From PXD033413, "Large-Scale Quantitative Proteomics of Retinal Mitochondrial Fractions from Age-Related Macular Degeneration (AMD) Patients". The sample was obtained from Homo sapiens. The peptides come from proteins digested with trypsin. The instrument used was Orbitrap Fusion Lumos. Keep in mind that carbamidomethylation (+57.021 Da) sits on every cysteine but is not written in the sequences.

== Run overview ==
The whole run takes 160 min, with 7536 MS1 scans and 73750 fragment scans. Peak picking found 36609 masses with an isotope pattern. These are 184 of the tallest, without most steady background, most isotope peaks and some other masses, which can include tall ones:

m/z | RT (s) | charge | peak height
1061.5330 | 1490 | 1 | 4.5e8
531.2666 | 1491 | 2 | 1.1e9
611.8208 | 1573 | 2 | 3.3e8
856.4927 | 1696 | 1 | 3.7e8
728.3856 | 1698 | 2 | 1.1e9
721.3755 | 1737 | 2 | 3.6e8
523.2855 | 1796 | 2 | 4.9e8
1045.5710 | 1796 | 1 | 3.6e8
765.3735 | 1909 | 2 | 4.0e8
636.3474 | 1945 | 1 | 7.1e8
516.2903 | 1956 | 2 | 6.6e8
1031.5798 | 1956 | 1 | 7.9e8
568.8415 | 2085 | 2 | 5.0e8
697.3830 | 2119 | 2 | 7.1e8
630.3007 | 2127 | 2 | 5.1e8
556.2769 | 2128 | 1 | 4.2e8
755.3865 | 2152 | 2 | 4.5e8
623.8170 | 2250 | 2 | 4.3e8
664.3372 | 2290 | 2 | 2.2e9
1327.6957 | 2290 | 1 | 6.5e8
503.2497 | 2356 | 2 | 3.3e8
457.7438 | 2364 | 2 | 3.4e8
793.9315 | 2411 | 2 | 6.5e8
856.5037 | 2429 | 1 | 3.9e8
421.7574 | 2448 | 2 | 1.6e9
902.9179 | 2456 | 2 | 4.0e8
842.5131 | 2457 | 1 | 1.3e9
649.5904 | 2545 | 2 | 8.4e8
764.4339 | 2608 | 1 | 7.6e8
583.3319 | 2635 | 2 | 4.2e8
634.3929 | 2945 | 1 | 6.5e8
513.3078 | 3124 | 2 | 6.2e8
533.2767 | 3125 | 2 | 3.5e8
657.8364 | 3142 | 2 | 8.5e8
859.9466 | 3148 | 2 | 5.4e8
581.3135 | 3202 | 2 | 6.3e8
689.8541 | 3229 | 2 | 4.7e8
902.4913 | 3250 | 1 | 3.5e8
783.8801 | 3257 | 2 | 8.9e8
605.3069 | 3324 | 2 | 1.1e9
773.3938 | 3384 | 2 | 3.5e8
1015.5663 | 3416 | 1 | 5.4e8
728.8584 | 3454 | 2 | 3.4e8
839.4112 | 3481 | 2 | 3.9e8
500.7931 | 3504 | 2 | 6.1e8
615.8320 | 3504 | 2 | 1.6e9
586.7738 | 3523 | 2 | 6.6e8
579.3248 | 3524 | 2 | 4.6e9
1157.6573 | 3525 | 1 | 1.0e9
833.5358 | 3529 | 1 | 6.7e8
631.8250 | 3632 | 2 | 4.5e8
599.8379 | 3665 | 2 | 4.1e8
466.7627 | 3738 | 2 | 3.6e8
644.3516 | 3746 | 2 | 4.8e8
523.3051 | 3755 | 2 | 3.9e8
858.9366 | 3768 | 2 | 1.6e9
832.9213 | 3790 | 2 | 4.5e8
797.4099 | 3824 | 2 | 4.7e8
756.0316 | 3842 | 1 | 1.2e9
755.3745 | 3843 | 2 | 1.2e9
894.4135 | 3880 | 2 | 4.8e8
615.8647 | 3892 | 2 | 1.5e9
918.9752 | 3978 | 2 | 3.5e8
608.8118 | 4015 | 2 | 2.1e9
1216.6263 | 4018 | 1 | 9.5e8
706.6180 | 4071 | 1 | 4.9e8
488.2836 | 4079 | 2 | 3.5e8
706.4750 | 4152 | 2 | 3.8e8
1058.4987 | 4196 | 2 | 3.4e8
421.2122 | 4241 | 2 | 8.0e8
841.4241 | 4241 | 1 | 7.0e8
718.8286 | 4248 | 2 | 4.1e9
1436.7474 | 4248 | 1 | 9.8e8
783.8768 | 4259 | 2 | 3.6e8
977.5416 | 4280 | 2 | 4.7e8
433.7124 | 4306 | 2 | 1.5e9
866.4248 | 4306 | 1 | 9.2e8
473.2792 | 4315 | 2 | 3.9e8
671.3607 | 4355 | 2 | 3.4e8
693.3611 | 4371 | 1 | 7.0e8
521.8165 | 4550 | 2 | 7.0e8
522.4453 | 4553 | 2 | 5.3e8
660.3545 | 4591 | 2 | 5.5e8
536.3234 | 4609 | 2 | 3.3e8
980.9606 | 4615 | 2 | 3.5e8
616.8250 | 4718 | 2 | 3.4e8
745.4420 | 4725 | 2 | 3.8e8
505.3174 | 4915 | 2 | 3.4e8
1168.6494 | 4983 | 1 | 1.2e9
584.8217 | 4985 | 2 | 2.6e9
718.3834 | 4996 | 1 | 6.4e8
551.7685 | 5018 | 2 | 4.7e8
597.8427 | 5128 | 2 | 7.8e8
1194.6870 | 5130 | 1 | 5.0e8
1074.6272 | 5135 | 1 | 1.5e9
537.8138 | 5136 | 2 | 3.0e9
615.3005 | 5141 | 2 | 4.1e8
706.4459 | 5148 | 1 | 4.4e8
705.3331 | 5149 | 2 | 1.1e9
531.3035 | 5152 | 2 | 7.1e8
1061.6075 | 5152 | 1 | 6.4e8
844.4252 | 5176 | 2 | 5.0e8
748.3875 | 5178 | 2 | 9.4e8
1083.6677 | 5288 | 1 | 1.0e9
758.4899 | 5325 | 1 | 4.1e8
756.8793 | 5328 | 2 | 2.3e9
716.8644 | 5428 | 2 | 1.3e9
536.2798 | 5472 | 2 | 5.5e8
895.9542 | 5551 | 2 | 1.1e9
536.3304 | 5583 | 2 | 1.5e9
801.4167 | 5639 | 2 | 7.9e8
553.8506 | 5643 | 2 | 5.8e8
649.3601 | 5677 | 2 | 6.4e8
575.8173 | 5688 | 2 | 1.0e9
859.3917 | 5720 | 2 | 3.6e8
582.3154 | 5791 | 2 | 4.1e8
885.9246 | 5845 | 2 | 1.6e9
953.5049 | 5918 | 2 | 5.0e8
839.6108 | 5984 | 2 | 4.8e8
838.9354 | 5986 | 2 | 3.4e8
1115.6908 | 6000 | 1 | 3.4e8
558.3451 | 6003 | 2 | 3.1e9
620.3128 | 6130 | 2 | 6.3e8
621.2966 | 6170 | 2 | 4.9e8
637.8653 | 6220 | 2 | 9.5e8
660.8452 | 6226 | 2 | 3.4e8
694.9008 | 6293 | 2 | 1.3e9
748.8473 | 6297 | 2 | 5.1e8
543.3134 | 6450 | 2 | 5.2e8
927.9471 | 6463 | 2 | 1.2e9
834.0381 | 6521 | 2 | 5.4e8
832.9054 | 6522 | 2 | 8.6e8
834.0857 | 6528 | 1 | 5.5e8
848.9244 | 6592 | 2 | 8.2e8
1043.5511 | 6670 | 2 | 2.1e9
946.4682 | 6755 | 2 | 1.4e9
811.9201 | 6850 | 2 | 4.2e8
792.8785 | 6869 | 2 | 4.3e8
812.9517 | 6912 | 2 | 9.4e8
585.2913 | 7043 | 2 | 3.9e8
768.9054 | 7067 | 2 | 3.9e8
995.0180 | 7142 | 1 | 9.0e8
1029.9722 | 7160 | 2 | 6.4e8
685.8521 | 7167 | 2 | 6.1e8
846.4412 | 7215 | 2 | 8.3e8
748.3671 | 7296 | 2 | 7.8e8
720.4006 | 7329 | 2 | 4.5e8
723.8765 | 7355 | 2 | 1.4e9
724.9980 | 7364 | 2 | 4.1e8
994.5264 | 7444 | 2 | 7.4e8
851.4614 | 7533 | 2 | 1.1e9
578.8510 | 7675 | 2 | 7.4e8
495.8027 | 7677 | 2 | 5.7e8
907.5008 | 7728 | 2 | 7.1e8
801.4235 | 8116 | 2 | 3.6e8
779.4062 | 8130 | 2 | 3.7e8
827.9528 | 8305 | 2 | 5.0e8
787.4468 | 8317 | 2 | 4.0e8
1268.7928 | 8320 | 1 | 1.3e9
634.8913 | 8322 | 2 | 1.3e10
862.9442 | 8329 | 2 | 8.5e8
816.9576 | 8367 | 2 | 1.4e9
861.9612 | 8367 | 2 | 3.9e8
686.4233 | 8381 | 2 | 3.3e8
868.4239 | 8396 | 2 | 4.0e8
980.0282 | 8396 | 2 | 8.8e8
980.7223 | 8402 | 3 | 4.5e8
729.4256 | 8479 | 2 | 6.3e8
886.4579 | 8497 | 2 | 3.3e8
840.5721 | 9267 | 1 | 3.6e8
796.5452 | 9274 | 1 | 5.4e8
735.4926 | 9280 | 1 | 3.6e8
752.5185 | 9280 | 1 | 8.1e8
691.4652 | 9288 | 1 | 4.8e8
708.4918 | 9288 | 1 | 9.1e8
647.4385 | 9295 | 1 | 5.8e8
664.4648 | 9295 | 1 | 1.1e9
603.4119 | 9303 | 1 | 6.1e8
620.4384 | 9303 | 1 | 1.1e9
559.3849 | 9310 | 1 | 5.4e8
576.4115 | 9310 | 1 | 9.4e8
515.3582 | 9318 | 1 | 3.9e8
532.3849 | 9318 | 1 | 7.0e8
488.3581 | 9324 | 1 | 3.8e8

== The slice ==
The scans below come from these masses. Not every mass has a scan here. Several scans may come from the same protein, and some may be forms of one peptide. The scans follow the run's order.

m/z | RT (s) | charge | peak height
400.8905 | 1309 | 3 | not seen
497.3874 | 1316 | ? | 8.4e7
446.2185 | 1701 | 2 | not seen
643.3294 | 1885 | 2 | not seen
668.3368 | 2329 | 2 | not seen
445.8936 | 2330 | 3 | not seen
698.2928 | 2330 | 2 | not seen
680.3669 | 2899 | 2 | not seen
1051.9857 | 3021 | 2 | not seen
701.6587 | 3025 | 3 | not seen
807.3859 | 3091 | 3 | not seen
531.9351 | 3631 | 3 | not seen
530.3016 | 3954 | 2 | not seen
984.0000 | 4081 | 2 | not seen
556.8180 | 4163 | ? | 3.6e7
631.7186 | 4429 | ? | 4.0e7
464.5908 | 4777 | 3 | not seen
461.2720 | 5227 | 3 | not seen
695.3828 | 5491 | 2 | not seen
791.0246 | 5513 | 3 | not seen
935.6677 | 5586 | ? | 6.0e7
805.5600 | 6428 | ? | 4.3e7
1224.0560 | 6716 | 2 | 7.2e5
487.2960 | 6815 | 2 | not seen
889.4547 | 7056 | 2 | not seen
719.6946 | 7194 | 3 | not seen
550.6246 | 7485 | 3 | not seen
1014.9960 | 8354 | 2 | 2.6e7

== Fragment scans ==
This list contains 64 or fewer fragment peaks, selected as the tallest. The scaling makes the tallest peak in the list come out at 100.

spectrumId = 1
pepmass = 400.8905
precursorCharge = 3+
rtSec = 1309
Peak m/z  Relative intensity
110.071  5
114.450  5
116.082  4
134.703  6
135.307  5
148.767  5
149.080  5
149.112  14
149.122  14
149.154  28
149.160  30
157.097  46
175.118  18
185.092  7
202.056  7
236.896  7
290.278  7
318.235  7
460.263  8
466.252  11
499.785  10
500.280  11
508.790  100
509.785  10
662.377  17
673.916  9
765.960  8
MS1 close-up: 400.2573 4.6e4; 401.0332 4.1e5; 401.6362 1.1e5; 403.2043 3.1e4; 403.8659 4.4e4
Hits: {"SPPTRPVPGHR": 0.99}
From: Protein sprouty homolog 1 (SPRY1, O43609)
Annotated peaks:
175.118 → y1+
466.252 → y4+
662.377 → y6+
460.263 → y8++
508.790 → y9++
185.092 → b2+
499.785 → y9-H2O++
500.280 → y9-NH3++
157.097 → a2+
110.071 → Imm-H

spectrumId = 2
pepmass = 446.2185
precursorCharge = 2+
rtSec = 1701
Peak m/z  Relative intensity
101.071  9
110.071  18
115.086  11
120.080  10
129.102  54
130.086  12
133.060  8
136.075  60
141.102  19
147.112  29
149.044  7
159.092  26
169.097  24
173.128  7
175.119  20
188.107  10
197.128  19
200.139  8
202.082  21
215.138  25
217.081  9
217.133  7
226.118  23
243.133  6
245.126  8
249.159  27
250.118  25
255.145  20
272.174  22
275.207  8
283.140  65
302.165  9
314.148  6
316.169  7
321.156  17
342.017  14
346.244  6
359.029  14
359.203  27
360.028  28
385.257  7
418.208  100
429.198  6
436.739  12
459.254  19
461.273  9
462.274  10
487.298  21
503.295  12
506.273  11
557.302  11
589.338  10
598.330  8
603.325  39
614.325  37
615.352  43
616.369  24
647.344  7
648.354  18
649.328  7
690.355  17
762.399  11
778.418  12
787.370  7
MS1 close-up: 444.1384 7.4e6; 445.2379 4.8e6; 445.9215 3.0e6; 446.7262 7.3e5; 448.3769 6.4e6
Hits: {"SNSPFPSR": 0.90}
From: Tectonic-3 (TCTN3, Q6NUS6)
Annotated peaks:
175.119 → y1+
359.203 → y3+
506.273 → y4+
603.325 → y5+
302.165 → y5++
690.355 → y6+
202.082 → b2+
245.126 → y2-NH3+
787.370 → y7-NH3+
120.080 → Imm-F

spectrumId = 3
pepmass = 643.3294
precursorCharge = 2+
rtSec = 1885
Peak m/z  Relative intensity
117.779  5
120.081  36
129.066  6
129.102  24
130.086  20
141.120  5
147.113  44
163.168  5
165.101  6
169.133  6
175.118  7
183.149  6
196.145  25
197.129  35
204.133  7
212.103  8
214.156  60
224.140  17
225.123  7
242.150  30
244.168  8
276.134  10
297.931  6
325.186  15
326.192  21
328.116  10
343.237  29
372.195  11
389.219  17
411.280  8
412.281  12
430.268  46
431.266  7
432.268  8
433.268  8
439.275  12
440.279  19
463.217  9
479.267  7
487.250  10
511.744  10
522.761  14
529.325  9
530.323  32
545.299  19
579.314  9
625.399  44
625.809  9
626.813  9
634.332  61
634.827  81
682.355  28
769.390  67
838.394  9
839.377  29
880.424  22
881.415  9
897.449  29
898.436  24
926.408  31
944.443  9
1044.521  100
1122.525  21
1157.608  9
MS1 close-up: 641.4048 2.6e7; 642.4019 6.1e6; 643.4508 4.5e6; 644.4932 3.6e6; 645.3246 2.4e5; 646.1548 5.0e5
Hits: {"QLFQSHDSPVK": 0.99}
From: DmX-like protein 1 (DMXL1, Q9Y485)
Annotated peaks:
147.113 → y1+
343.237 → y3+
430.268 → y4+
545.299 → y5+
682.355 → y6+
769.390 → y7+
897.449 → y8+
1044.521 → y9+
522.761 → y9++
1157.608 → y10+
579.314 → y10++
242.150 → b2+
389.219 → b3+
129.102 → y1-H2O+
130.086 → y1-NH3+
880.424 → y8-NH3+
224.140 → b2-H2O+
225.123 → b2-NH3+
372.195 → b3-NH3+
838.394 → b7-H2O+
839.377 → b7-NH3+
926.408 → b8-NH3+
463.217 → b8-H2O++
511.744 → b9-H2O++
1122.525 → b10-NH3+
214.156 → a2+
634.332 → prec-H2O++
634.827 → prec-NH3++
169.133 → internal PV-CO
197.129 → internal PV
276.134 → internal FQ
120.081 → Imm-F

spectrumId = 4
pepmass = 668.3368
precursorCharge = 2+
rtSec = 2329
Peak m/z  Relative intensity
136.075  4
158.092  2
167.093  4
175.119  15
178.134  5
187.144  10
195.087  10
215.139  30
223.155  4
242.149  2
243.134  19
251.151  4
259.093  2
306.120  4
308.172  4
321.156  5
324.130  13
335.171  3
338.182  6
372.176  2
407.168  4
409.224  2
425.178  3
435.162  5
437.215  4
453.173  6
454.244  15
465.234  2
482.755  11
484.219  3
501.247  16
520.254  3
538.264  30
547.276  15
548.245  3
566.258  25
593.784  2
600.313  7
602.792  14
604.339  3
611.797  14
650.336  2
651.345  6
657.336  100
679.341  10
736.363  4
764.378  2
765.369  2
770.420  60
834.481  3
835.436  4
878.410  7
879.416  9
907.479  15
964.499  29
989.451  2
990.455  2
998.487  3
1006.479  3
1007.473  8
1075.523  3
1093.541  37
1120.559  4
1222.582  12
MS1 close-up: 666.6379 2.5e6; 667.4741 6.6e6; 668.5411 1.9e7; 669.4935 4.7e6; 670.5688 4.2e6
Hits: {"IEEGHIGVYYR": 0.99}
From: Erlin-2 (ERLIN2, O94905)
Annotated peaks:
175.119 → y1+
338.182 → y2+
501.247 → y3+
600.313 → y4+
657.336 → y5+
770.420 → y6+
907.479 → y7+
454.244 → y7++
964.499 → y8+
482.755 → y8++
1093.541 → y9+
547.276 → y9++
1222.582 → y10+
611.797 → y10++
243.134 → b2+
372.176 → b3+
566.258 → b5+
679.341 → b6+
736.363 → b7+
835.436 → b8+
998.487 → b9+
158.092 → y1-NH3+
321.156 → y2-NH3+
484.219 → y3-NH3+
1075.523 → y9-H2O+
538.264 → y9-H2O++
602.792 → y10-H2O++
548.245 → b5-H2O+
215.139 → a2+
651.345 → a6+
167.093 → internal GH-CO
195.087 → internal GH
223.155 → internal HI-CO
251.151 → internal HI
259.093 → internal EE
306.120 → internal EGH-H2O
308.172 → internal GHI
324.130 → internal EGH
437.215 → internal EGHI
453.173 → internal EEGH
136.075 → Imm-Y

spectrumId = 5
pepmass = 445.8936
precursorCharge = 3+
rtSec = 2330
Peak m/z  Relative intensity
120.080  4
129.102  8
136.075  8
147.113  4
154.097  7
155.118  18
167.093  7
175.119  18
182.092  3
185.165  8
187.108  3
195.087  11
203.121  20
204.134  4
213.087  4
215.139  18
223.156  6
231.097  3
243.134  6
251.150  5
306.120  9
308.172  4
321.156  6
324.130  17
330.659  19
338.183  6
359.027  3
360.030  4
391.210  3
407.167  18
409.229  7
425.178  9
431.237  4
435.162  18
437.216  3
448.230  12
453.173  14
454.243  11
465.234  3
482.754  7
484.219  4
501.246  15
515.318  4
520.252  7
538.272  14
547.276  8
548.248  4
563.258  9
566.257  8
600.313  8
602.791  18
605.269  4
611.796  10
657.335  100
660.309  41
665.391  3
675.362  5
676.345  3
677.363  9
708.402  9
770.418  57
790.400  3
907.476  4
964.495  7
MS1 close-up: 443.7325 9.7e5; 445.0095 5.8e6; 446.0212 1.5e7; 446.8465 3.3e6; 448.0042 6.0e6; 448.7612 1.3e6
The same neutral mass as scan 4, in a different charge state and at about the same time. The peaks in common include scan 4's y5+, y6+, y7+, y7++, y8+, y8++, y9++ and y10++.
Hits: {"IEEGHIGVYYR": 0.99}
From: Erlin-2 (ERLIN2, O94905)
Annotated peaks:
175.119 → y1+
338.183 → y2+
501.246 → y3+
600.313 → y4+
657.335 → y5+
770.418 → y6+
907.476 → y7+
454.243 → y7++
964.495 → y8+
482.754 → y8++
547.276 → y9++
611.796 → y10++
243.134 → b2+
566.257 → b5+
321.156 → y2-NH3+
484.219 → y3-NH3+
538.272 → y9-H2O++
602.791 → y10-H2O++
548.248 → b5-H2O+
215.139 → a2+
167.093 → internal GH-CO
195.087 → internal GH
223.156 → internal HI-CO
251.150 → internal HI
306.120 → internal EGH-H2O
308.172 → internal GHI
324.130 → internal EGH
437.216 → internal EGHI
453.173 → internal EEGH
136.075 → Imm-Y

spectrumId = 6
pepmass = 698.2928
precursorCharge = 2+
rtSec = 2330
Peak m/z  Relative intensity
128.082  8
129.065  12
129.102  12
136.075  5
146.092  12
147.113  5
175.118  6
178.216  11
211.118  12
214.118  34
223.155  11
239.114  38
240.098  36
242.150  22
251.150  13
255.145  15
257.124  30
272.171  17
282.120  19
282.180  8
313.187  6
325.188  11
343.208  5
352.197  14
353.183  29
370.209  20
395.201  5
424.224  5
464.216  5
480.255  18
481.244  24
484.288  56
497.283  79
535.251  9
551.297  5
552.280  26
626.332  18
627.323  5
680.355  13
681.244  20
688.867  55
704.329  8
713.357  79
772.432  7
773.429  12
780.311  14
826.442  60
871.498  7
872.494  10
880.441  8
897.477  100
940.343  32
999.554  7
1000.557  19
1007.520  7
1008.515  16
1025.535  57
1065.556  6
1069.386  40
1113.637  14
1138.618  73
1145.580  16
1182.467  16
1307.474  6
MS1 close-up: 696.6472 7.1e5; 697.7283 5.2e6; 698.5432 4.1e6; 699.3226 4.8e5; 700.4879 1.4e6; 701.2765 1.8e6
Hits: {"VNIECVECCGR": 0.90}
From: Transforming growth factor-beta receptor-associated protein 1 (TGFBRAP1, Q8WUH2)
Annotated peaks:
175.118 → y1+
681.244 → y5+
780.311 → y6+
940.343 → y7+
1069.386 → y8+
1182.467 → y9+
214.118 → b2+

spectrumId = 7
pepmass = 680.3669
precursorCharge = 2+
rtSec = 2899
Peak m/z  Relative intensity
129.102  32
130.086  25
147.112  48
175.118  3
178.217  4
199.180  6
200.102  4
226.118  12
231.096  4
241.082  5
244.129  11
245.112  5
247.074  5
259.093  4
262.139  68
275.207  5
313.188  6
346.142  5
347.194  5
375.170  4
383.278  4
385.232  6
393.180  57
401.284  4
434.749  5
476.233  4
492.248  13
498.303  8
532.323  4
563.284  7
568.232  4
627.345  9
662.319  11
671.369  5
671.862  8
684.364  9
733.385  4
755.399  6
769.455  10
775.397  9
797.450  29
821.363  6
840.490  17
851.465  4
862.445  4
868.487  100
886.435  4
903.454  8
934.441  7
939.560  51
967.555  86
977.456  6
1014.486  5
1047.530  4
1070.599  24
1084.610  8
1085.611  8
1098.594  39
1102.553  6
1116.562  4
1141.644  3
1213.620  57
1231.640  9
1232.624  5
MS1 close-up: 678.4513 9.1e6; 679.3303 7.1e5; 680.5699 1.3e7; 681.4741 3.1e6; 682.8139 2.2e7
Hits: {"LIRDEGLAVMDK": 0.99}
From: Aspartyl/asparaginyl beta-hydroxylase (ASPH, Q12797)
Annotated peaks:
147.112 → y1+
262.139 → y2+
393.180 → y3+
492.248 → y4+
563.284 → y5+
733.385 → y7+
977.456 → y9+
383.278 → b3+
498.303 → b4+
627.345 → b5+
684.364 → b6+
797.450 → b7+
868.487 → b8+
434.749 → b8++
967.555 → b9+
1098.594 → b10+
1213.620 → b11+
129.102 → y1-H2O+
130.086 → y1-NH3+
244.129 → y2-H2O+
245.112 → y2-NH3+
375.170 → y3-H2O+
851.465 → b8-NH3+
199.180 → a2+
769.455 → a7+
840.490 → a8+
939.560 → a9+
1070.599 → a10+
671.369 → prec-H2O++
247.074 → internal MD
346.142 → internal VMD
Further peaks fit a co-eluting peptide: EEAQQLWEAEK/2 at m/z 680.82, with b2+ 259.093, y3+ 347.194, y4+ 476.233, y6+ 775.397, y7+ 903.454, y9+ 1102.553

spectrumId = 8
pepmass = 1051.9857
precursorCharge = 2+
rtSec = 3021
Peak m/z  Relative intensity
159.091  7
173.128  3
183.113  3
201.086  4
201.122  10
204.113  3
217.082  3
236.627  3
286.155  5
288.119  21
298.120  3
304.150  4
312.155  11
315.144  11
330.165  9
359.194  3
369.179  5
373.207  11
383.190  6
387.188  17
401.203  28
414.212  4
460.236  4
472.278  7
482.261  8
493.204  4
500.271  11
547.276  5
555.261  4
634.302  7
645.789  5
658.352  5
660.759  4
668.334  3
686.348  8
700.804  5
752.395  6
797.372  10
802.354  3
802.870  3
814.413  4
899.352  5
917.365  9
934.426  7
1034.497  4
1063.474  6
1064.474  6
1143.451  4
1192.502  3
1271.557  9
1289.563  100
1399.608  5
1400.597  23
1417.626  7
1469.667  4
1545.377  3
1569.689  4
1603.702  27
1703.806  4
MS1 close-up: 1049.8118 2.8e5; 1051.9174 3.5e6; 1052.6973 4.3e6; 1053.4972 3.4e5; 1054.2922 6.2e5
Hits: {"LSEAVWQPEEHYSSSPEK": 0.99}
From: DmX-like protein 1 (DMXL1, Q9Y485)
Annotated peaks:
373.207 → y3+
460.236 → y4+
547.276 → y5+
634.302 → y6+
797.372 → y7+
934.426 → y8+
1063.474 → y9+
1192.502 → y10+
1289.563 → y11+
1417.626 → y12+
1603.702 → y13+
802.354 → y13++
201.122 → b2+
330.165 → b3+
401.203 → b4+
500.271 → b5+
686.348 → b6+
814.413 → b7+
1469.667 → b12+
1271.557 → y11-H2O+
1399.608 → y12-H2O+
1400.597 → y12-NH3+
700.804 → y12-NH3++
183.113 → b2-H2O+
312.155 → b3-H2O+
383.190 → b4-H2O+
482.261 → b5-H2O+
668.334 → b6-H2O+
173.128 → a2+
472.278 → a5+
658.352 → a6+
201.086 → internal EA
217.082 → internal SE
286.155 → internal VW
288.119 → internal SEA
315.144 → internal WQ
387.188 → internal SEAV
414.212 → internal VWQ
493.204 → internal PEEH
159.091 → Imm-W
1064.474 → y9+ M+1

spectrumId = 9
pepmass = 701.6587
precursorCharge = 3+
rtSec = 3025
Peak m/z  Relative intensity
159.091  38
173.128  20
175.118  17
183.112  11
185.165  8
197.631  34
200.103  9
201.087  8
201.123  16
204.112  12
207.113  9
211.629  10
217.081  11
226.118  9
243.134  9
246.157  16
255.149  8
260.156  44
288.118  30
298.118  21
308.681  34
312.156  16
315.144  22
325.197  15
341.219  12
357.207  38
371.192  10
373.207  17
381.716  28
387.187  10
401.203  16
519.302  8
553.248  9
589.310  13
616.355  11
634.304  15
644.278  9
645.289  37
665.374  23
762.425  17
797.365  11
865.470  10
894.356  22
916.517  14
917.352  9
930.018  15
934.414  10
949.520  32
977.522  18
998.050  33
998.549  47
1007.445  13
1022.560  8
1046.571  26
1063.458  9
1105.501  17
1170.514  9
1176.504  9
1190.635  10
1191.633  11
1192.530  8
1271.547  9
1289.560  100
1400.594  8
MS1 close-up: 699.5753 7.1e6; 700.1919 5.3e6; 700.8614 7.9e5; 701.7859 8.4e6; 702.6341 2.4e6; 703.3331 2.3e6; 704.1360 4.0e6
Same neutral mass as scan 8, at another charge and at about the same time. The peaks in common include scan 8's b2+, b4+, y3+, y6+, y7+, y8+, y9+ and y11+.
Hits: {"LSEAVWQPEEHYSSSPEK": 0.99}
From: DmX-like protein 1 (DMXL1, Q9Y485)
Annotated peaks:
373.207 → y3+
634.304 → y6+
797.365 → y7+
934.414 → y8+
1063.458 → y9+
1289.560 → y11+
645.289 → y11++
201.123 → b2+
401.203 → b4+
1271.547 → y11-H2O+
1400.594 → y12-NH3+
183.112 → b2-H2O+
312.156 → b3-H2O+
173.128 → a2+
288.118 → internal SEA
387.187 → internal SEAV
159.091 → Imm-W
Further peaks fit a co-eluting peptide: ARPPPPPPPPAPPRPPPAAPSPPAAPGPR/4 at m/z 701.89, with y1+ 175.118, b3+ 325.197, b5+ 519.302, b6+ 616.355, y7+ 665.374, y8+ 762.425

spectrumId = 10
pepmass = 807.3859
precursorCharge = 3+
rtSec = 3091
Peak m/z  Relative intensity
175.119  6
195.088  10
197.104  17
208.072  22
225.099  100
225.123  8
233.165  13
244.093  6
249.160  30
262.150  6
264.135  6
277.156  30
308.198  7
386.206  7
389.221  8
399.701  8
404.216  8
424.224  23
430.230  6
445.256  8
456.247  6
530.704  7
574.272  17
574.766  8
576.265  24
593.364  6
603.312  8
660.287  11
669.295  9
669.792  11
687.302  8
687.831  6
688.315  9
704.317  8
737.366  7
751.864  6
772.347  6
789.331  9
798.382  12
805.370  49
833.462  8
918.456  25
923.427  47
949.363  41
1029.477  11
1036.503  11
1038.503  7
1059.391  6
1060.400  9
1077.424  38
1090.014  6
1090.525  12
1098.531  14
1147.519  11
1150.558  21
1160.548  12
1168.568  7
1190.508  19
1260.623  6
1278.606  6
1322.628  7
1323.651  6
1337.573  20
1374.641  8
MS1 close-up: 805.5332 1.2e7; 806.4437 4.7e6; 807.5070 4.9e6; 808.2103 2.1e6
Hits: {"SHPPLHEYADLNQLTQGDQEK": 0.99}
From: Transforming growth factor-beta receptor-associated protein 1 (TGFBRAP1, Q8WUH2)
Annotated peaks:
404.216 → y3+
576.265 → y5+
704.317 → y6+
805.370 → y7+
918.456 → y8+
1160.548 → y10+
1098.531 → y19++
225.099 → b2+
798.382 → b7+
399.701 → b7++
1147.519 → b10+
574.272 → b10++
1260.623 → b11+
1374.641 → b12+
687.831 → b12++
751.864 → b13++
386.206 → y3-H2O+
687.302 → y6-NH3+
1029.477 → y9-NH3+
1090.014 → y19-NH3++
197.104 → a2+
308.198 → internal PPL
445.256 → internal HPPL
737.366 → internal PPLHEY
1090.525 → y19-NH3++ M+1

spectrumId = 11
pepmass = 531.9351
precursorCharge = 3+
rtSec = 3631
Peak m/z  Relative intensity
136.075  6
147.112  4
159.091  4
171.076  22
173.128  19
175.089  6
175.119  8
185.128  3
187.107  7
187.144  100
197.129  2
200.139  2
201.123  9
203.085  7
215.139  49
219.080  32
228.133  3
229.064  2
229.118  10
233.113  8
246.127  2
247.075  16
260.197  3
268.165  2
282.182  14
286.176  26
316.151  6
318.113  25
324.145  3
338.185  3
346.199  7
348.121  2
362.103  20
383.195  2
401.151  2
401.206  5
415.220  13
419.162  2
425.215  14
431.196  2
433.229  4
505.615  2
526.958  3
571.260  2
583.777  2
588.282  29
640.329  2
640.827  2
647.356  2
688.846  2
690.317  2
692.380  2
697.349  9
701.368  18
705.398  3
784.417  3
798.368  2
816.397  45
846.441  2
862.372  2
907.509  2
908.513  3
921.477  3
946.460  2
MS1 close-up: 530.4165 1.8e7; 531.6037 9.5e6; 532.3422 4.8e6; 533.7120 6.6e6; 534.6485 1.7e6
Hits: {"SLNINMHHDPFLR": 0.80, "another sequence or form": 0.20}
From: DmX-like protein 1 (DMXL1, Q9Y485), if the peptide is right
Annotated peaks:
175.119 → y1+
647.356 → y5+
784.417 → y6+
921.477 → y7+
583.777 → y9++
640.329 → y10++
697.349 → y11++
201.123 → b2+
688.846 → y11-NH3++
571.260 → b10-H2O++
173.128 → a2+
640.827 → y10++ M+1

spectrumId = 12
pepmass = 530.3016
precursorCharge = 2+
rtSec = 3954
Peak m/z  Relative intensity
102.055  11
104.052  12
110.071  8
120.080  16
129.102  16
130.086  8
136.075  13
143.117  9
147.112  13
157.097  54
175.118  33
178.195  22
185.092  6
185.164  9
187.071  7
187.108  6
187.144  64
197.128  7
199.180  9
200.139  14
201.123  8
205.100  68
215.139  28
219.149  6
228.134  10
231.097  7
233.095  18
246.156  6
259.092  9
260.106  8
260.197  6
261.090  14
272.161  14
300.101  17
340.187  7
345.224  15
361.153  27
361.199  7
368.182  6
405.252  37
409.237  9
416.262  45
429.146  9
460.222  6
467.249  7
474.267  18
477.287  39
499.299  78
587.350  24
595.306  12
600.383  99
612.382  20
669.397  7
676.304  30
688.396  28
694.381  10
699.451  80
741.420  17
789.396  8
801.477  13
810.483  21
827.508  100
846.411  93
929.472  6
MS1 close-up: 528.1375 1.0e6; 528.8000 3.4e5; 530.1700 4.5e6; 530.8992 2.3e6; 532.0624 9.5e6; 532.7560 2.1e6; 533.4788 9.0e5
Hits: {"TMQVALGLAR": 0.99}
From: Transforming growth factor-beta receptor-associated protein 1 (TGFBRAP1, Q8WUH2)
Annotated peaks:
175.118 → y1+
246.156 → y2+
416.262 → y4+
600.383 → y6+
699.451 → y7+
827.508 → y8+
233.095 → b2+
361.153 → b3+
460.222 → b4+
810.483 → y8-NH3+
205.100 → a2+
104.052 → Imm-M
Further peaks fit a co-eluting peptide: EELTLEGIR/2 at m/z 530.29, with b2+ 259.092, y3+ 345.224, y4+ 474.267, y5+ 587.350, y6+ 688.396, y7+ 801.477

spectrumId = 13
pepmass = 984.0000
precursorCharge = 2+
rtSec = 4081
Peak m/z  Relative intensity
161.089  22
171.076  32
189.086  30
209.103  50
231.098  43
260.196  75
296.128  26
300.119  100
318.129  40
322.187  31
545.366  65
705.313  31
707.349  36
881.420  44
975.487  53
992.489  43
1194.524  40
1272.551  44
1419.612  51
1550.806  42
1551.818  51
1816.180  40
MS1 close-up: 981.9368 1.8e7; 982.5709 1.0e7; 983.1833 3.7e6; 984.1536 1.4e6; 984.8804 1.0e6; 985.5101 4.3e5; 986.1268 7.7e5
Hits: {"STEVANGYKEDIDTALLK": 0.90}
From: Transforming growth factor-beta receptor-associated protein 1 (TGFBRAP1, Q8WUH2)
Annotated peaks:
260.196 → y2+
545.366 → y5+
1550.806 → y14+
189.086 → b2+
318.129 → b3+
1194.524 → b11+
171.076 → b2-H2O+
300.119 → b3-H2O+
161.089 → a2+
975.487 → prec-NH3++
231.098 → internal TE
1551.818 → y14+ M+1

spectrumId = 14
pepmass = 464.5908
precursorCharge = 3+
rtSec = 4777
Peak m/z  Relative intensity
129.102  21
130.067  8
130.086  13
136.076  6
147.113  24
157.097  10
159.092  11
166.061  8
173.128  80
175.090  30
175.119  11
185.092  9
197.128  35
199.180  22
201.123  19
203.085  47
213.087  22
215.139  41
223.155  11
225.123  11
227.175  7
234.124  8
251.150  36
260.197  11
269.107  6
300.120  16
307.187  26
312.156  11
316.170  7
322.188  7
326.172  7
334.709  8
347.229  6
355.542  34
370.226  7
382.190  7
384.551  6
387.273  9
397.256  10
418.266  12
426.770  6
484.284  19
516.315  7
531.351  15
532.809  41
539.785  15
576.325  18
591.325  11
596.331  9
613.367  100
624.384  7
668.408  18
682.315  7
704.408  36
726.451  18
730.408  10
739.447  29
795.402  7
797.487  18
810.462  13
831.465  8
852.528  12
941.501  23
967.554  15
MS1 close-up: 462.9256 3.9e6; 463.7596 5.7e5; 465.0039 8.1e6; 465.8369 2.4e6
Hits: {"SLLHMWNLHLK": 0.99}
From: DmX-like protein 1 (DMXL1, Q9Y485)
Annotated peaks:
147.113 → y1+
260.197 → y2+
397.256 → y3+
624.384 → y5+
810.462 → y6+
941.501 → y7+
539.785 → y8++
596.331 → y9++
201.123 → b2+
129.102 → y1-H2O+
130.086 → y1-NH3+
173.128 → a2+
382.190 → internal LHM
159.092 → Imm-W
Further peaks fit a co-eluting peptide: MALPELVR/2 at m/z 464.77, with y1+ 175.119, b2+ 203.085, b3+ 316.170, y3+ 387.273, y4+ 516.315, y5+ 613.367, y6+ 726.451, y7+ 797.487

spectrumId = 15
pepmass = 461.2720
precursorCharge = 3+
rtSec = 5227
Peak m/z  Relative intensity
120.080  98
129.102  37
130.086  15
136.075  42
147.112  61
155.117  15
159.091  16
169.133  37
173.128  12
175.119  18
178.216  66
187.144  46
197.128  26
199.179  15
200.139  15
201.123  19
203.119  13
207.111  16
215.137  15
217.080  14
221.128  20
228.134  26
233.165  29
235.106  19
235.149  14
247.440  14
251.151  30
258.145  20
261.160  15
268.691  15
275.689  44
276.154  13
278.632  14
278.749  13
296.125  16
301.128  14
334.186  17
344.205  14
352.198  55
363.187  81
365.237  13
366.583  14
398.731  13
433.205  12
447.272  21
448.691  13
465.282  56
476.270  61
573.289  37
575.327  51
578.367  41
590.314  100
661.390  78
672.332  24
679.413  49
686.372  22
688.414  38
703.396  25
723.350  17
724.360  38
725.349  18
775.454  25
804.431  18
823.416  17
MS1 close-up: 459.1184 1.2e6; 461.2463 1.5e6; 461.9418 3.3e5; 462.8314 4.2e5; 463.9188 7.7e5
Hits: {"TLHLLTLNLSEK": 0.99}
From: Fasciculation and elongation protein zeta-2 (FEZ2, Q9UHY8)
Annotated peaks:
147.112 → y1+
276.154 → y2+
363.187 → y3+
476.270 → y4+
590.314 → y5+
703.396 → y6+
215.137 → b2+
352.198 → b3+
465.282 → b4+
578.367 → b5+
679.413 → b6+
129.102 → y1-H2O+
130.086 → y1-NH3+
258.145 → y2-H2O+
573.289 → y5-NH3+
686.372 → y6-NH3+
575.327 → y10-H2O++
197.128 → b2-H2O+
334.186 → b3-H2O+
447.272 → b4-H2O+
187.144 → a2+
173.128 → internal LS-CO
200.139 → internal LN-CO
201.123 → internal LS
217.080 → internal SE
228.134 → internal LN
251.151 → internal LH

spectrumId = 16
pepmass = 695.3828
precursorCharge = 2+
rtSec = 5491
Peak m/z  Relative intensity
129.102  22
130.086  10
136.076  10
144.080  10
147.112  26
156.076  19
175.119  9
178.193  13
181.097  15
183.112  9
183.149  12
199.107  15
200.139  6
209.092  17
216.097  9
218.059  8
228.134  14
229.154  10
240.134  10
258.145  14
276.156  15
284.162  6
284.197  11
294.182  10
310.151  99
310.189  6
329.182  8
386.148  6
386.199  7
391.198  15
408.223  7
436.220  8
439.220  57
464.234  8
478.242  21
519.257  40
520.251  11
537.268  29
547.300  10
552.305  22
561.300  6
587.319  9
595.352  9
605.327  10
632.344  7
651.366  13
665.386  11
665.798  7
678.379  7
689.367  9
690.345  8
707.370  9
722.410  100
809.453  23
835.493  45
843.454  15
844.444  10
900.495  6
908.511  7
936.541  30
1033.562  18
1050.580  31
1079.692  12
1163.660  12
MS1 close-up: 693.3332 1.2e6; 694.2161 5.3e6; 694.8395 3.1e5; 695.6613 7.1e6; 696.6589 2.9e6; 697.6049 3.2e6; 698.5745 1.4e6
Hits: {"EPLNTIGLIYEK": 0.99}
From: Serine/threonine-protein kinase TBK1 (TBK1, Q9UHD2)
Annotated peaks:
147.112 → y1+
276.156 → y2+
439.220 → y3+
552.305 → y4+
665.386 → y5+
722.410 → y6+
835.493 → y7+
936.541 → y8+
1050.580 → y9+
1163.660 → y10+
129.102 → y1-H2O+
130.086 → y1-NH3+
258.145 → y2-H2O+
1033.562 → y9-NH3+
209.092 → b2-H2O+
436.220 → b4-H2O+
537.268 → b5-H2O+
707.370 → b7-H2O+
199.107 → a2+
200.139 → internal LN-CO
216.097 → internal NT
228.134 → internal LN
284.197 → internal IGL
329.182 → internal LNT
136.076 → Imm-Y

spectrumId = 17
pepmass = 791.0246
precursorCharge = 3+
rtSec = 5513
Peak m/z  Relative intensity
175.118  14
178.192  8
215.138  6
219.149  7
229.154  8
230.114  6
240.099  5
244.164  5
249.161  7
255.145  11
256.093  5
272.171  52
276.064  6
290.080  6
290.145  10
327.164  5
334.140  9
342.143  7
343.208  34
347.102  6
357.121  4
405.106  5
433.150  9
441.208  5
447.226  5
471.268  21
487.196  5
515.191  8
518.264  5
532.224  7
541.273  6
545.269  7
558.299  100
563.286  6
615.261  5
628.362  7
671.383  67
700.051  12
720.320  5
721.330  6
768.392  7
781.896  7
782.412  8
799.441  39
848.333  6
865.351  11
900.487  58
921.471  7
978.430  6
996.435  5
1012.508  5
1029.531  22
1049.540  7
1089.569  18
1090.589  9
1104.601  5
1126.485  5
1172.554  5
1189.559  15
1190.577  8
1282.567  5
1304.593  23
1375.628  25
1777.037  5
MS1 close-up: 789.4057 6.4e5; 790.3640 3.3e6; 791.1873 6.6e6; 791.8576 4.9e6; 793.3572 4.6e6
Hits: {"GTNCVTSYLADCETQLSQAPR": 0.99}
From: Fatty-acid amide hydrolase 1 (FAAH, O00519)
Annotated peaks:
175.118 → y1+
272.171 → y2+
343.208 → y3+
471.268 → y4+
558.299 → y5+
671.383 → y6+
799.441 → y7+
900.487 → y8+
1029.531 → y9+
1189.559 → y10+
1304.593 → y11+
1375.628 → y12+
433.150 → b4+
532.224 → b5+
996.435 → b9+
255.145 → y2-NH3+
541.273 → y5-NH3+
782.412 → y7-NH3+
1012.508 → y9-NH3+
256.093 → b3-NH3+
515.191 → b5-NH3+
615.261 → b6-H2O+
865.351 → b8-H2O+
978.430 → b9-H2O+
230.114 → internal TQ
276.064 → internal DC
290.080 → internal CE
347.102 → internal ADC
405.106 → internal DCE

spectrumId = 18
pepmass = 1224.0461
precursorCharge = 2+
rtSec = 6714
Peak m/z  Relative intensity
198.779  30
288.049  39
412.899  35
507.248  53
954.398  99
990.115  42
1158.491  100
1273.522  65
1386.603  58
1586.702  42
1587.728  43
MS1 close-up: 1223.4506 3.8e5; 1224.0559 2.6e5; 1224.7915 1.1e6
Hits: {"SSAVDWSQSLIN(deam)GFGSSSEGSSEK": 0.90}
From: DmX-like protein 1 (DMXL1, Q9Y485)
Annotated peaks:
507.248 → y5+
954.398 → y10+
1158.491 → y12+
1273.522 → y13+
1386.603 → y14+
1586.702 → y16+

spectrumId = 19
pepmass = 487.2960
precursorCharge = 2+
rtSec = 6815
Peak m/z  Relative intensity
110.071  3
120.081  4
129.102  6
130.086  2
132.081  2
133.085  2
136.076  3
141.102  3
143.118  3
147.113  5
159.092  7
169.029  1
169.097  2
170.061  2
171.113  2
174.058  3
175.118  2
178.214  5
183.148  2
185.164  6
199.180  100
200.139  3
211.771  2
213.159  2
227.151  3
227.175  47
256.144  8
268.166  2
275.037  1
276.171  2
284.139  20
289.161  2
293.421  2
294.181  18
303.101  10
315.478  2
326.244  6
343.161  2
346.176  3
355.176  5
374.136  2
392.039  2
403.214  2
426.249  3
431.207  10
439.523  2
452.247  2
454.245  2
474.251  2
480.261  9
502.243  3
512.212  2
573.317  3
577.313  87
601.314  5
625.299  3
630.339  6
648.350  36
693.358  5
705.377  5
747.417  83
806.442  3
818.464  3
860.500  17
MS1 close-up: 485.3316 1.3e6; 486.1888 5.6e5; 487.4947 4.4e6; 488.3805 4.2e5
Hits: {"LLVAPWFK": 0.99}
From: Solute carrier family 23 member 2 (SLC23A2, Q9UGH3)
Annotated peaks:
147.113 → y1+
294.181 → y2+
480.261 → y3+
577.313 → y4+
289.161 → y4++
648.350 → y5+
747.417 → y6+
860.500 → y7+
227.175 → b2+
326.244 → b3+
129.102 → y1-H2O+
130.086 → y1-NH3+
276.171 → y2-H2O+
199.180 → a2+
141.102 → internal AP-CO
143.118 → internal VA-CO
169.097 → internal AP
171.113 → internal VA
185.164 → internal LV-CO
213.159 → internal LV
256.144 → internal PW-CO
268.166 → internal VAP
284.139 → internal PW
355.176 → internal APW
431.207 → internal PWF
454.245 → internal VAPW
502.243 → internal APWF
120.081 → Imm-F
159.092 → Imm-W

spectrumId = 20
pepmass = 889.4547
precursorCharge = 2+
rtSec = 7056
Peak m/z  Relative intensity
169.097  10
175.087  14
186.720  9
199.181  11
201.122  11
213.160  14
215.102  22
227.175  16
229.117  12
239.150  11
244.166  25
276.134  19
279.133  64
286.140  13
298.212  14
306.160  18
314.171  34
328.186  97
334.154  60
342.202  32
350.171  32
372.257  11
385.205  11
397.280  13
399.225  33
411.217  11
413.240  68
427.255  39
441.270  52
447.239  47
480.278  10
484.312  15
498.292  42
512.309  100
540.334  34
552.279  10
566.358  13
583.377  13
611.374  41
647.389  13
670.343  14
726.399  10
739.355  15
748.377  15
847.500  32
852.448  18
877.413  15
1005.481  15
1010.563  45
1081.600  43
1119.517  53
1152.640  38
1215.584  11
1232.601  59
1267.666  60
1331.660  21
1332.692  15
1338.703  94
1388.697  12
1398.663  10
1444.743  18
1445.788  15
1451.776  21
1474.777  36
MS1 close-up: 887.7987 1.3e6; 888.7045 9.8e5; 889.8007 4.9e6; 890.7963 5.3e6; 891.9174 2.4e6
Hits: {"FWLVINQEGNMVTAR": 0.99}
From: Mitochondrial amidoxime-reducing component 1 (MTARC1, Q5VT66)
Annotated peaks:
748.377 → y7+
877.413 → y8+
1005.481 → y9+
1119.517 → y10+
1232.601 → y11+
1331.660 → y12+
1444.743 → y13+
334.154 → b2+
447.239 → b3+
1215.584 → y11-NH3+
306.160 → a2+
Further peaks fit a co-eluting peptide: VDIIADAAYSIFQKPK/2 at m/z 889.99, with b2+ 215.102, y2+ 244.166, b3+ 328.186, y3+ 372.257, b4+ 441.270, b5+ 512.309, y5+ 647.389, y7+ 847.500, y8+ 1010.563, y9+ 1081.600, y10+ 1152.640, y11+ 1267.666, y12+ 1338.703, y13+ 1451.776

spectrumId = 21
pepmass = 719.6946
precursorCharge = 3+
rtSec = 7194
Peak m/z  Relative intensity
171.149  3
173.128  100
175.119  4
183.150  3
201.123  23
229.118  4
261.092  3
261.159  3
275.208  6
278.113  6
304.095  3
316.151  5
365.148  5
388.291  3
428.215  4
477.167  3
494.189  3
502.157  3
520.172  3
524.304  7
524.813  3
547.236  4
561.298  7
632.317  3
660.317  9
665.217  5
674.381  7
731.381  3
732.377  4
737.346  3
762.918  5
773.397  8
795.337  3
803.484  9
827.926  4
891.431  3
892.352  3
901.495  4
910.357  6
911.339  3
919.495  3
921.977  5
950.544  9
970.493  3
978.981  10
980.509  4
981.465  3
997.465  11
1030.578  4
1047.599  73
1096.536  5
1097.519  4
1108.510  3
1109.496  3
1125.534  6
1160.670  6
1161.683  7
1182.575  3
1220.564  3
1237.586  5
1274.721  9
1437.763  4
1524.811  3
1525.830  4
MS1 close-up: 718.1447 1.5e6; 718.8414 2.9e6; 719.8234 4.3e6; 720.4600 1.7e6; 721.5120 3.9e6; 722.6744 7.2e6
Hits: {"SLDGMESYNLPFGMNIIKK": 0.99}
From: Solute carrier family 23 member 2 (SLC23A2, Q9UGH3)
Annotated peaks:
275.208 → y2+
388.291 → y3+
803.484 → y7+
950.544 → y8+
1047.599 → y9+
524.304 → y9++
1160.670 → y10+
1274.721 → y11+
1524.811 → y13+
762.918 → y13++
978.981 → y17++
201.123 → b2+
316.151 → b3+
1030.578 → y9-NH3+
997.465 → b18-NH3++
173.128 → a2+
229.118 → internal LD
261.092 → internal ME
278.113 → internal YN
304.095 → internal DGM
494.189 → internal ESYN
547.236 → internal PFGMN
660.317 → internal PFGMNI
1161.683 → y10+ M+1

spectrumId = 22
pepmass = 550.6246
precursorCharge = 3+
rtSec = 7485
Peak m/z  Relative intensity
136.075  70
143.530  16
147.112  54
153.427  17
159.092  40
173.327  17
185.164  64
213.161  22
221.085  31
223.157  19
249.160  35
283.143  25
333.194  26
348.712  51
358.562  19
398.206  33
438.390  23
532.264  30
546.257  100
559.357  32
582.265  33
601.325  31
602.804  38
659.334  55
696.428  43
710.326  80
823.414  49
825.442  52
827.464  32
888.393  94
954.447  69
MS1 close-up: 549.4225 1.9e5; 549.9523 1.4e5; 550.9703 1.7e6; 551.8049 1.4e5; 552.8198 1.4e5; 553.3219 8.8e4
Hits: {"FRYDQLMHLLWK": 0.99}
From: NADH-ubiquinone oxidoreductase chain 1 (MT-ND1, P03886)
Annotated peaks:
147.112 → y1+
333.194 → y2+
559.357 → y4+
696.428 → y5+
348.712 → y5++
827.464 → y6+
582.265 → b4+
710.326 → b5+
823.414 → b6+
954.447 → b7+
546.257 → b8++
602.804 → b9++
659.334 → b10++
136.075 → Imm-Y
159.092 → Imm-W

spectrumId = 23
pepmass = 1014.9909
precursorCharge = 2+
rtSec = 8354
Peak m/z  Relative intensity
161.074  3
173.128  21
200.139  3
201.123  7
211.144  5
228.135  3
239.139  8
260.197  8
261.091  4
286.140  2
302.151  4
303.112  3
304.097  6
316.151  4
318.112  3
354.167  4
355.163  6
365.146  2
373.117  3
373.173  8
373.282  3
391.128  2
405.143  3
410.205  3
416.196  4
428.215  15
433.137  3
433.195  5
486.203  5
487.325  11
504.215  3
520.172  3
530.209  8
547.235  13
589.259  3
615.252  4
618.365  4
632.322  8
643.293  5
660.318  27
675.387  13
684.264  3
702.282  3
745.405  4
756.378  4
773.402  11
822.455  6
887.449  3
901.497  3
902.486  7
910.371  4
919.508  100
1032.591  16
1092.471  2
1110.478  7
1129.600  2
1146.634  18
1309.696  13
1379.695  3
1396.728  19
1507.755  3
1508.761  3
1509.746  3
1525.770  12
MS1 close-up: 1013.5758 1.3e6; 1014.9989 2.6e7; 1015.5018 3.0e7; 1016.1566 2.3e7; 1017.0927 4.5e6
Relative to scan 21, this peptide measures about 128.09 Da lighter. Recurring here: that scan's b2+ and b3+. Moved by the same mass: scan 21's y3+ to 260.197 (y2+ here), y7+ to 675.387 (y6+ here), y8+ to 822.455 (y7+ here), y9+ to 919.508 (y8+ here), y10+ to 1032.591 (y9+ here).
Hits: {"SLDGMESYNLPFGMNIIK": 0.99}
From: Solute carrier family 23 member 2 (SLC23A2, Q9UGH3)
Annotated peaks:
260.197 → y2+
373.282 → y3+
487.325 → y4+
618.365 → y5+
675.387 → y6+
822.455 → y7+
919.508 → y8+
1032.591 → y9+
1146.634 → y10+
1309.696 → y11+
1396.728 → y12+
1525.770 → y13+
201.123 → b2+
316.151 → b3+
373.173 → b4+
504.215 → b5+
1110.478 → b10+
902.486 → y8-NH3+
1129.600 → y10-NH3+
1379.695 → y12-NH3+
1507.755 → y13-H2O+
355.163 → b4-H2O+
486.203 → b5-H2O+
702.282 → b7-H2O+
1092.471 → b10-H2O+
173.128 → a2+
200.139 → internal NL-CO
211.144 → internal LP
228.135 → internal NL
261.091 → internal ME
286.140 → internal LDG
302.151 → internal PFG
303.112 → internal GMN
304.097 → internal DGM
318.112 → internal GME
365.146 → internal SYN
405.143 → internal GMES
416.196 → internal GMNI
433.137 → internal DGME
547.235 → internal PFGMN
660.318 → internal PFGMNI
1508.761 → y13-H2O+ M+1

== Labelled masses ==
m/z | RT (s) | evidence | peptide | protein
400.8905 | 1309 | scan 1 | SPPTRPVPGHR | SPRY1
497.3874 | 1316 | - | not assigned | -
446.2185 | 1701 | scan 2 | SNSPFPSR | TCTN3
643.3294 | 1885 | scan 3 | QLFQSHDSPVK | DMXL1
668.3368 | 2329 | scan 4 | IEEGHIGVYYR | ERLIN2
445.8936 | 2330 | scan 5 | IEEGHIGVYYR | ERLIN2
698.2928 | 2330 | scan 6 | VNIECVECCGR | TGFBRAP1
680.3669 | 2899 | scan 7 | LIRDEGLAVMDK | ASPH
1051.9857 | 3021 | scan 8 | LSEAVWQPEEHYSSSPEK | DMXL1
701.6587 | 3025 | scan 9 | LSEAVWQPEEHYSSSPEK | DMXL1
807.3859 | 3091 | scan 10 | SHPPLHEYADLNQLTQGDQEK | TGFBRAP1
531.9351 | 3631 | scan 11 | SLNINMHHDPFLR (uncertain) | DMXL1, if the peptide is right
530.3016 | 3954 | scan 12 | TMQVALGLAR | TGFBRAP1
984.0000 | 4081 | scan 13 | STEVANGYKEDIDTALLK | TGFBRAP1
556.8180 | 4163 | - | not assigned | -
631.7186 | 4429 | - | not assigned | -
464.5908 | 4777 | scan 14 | SLLHMWNLHLK | DMXL1
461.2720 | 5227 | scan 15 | TLHLLTLNLSEK | FEZ2
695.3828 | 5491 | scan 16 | EPLNTIGLIYEK | TBK1
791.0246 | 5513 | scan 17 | GTNCVTSYLADCETQLSQAPR | FAAH
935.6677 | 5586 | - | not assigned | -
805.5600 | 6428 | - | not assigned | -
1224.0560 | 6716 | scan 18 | SSAVDWSQSLIN(deam)GFGSSSEGSSEK | DMXL1
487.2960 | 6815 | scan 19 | LLVAPWFK | SLC23A2
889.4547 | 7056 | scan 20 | FWLVINQEGNMVTAR | MTARC1
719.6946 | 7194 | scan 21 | SLDGMESYNLPFGMNIIKK | SLC23A2
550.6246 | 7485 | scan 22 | FRYDQLMHLLWK | MT-ND1
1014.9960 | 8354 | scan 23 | SLDGMESYNLPFGMNIIK | SLC23A2

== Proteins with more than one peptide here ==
- Scans 3, 8, 9, 14 and 18: 4 peptides of DmX-like protein 1 (DMXL1, Q9Y485). These scans cover residues 880-890, 904-921, 1919-1942 and 2922-2932 of its 3027 residues. Scan 11 may belong here too.
- Scans 6, 10, 12 and 13: 4 peptides of Transforming growth factor-beta receptor-associated protein 1 (TGFBRAP1, Q8WUH2). These scans cover residues 25-35, 400-420, 437-454 and 783-792 of its 860 residues.
- Scans 19, 21 and 23: 3 peptides of Solute carrier family 23 member 2 (SLC23A2, Q9UGH3). These scans cover residues 356-363 and 594-612 of its 650 residues.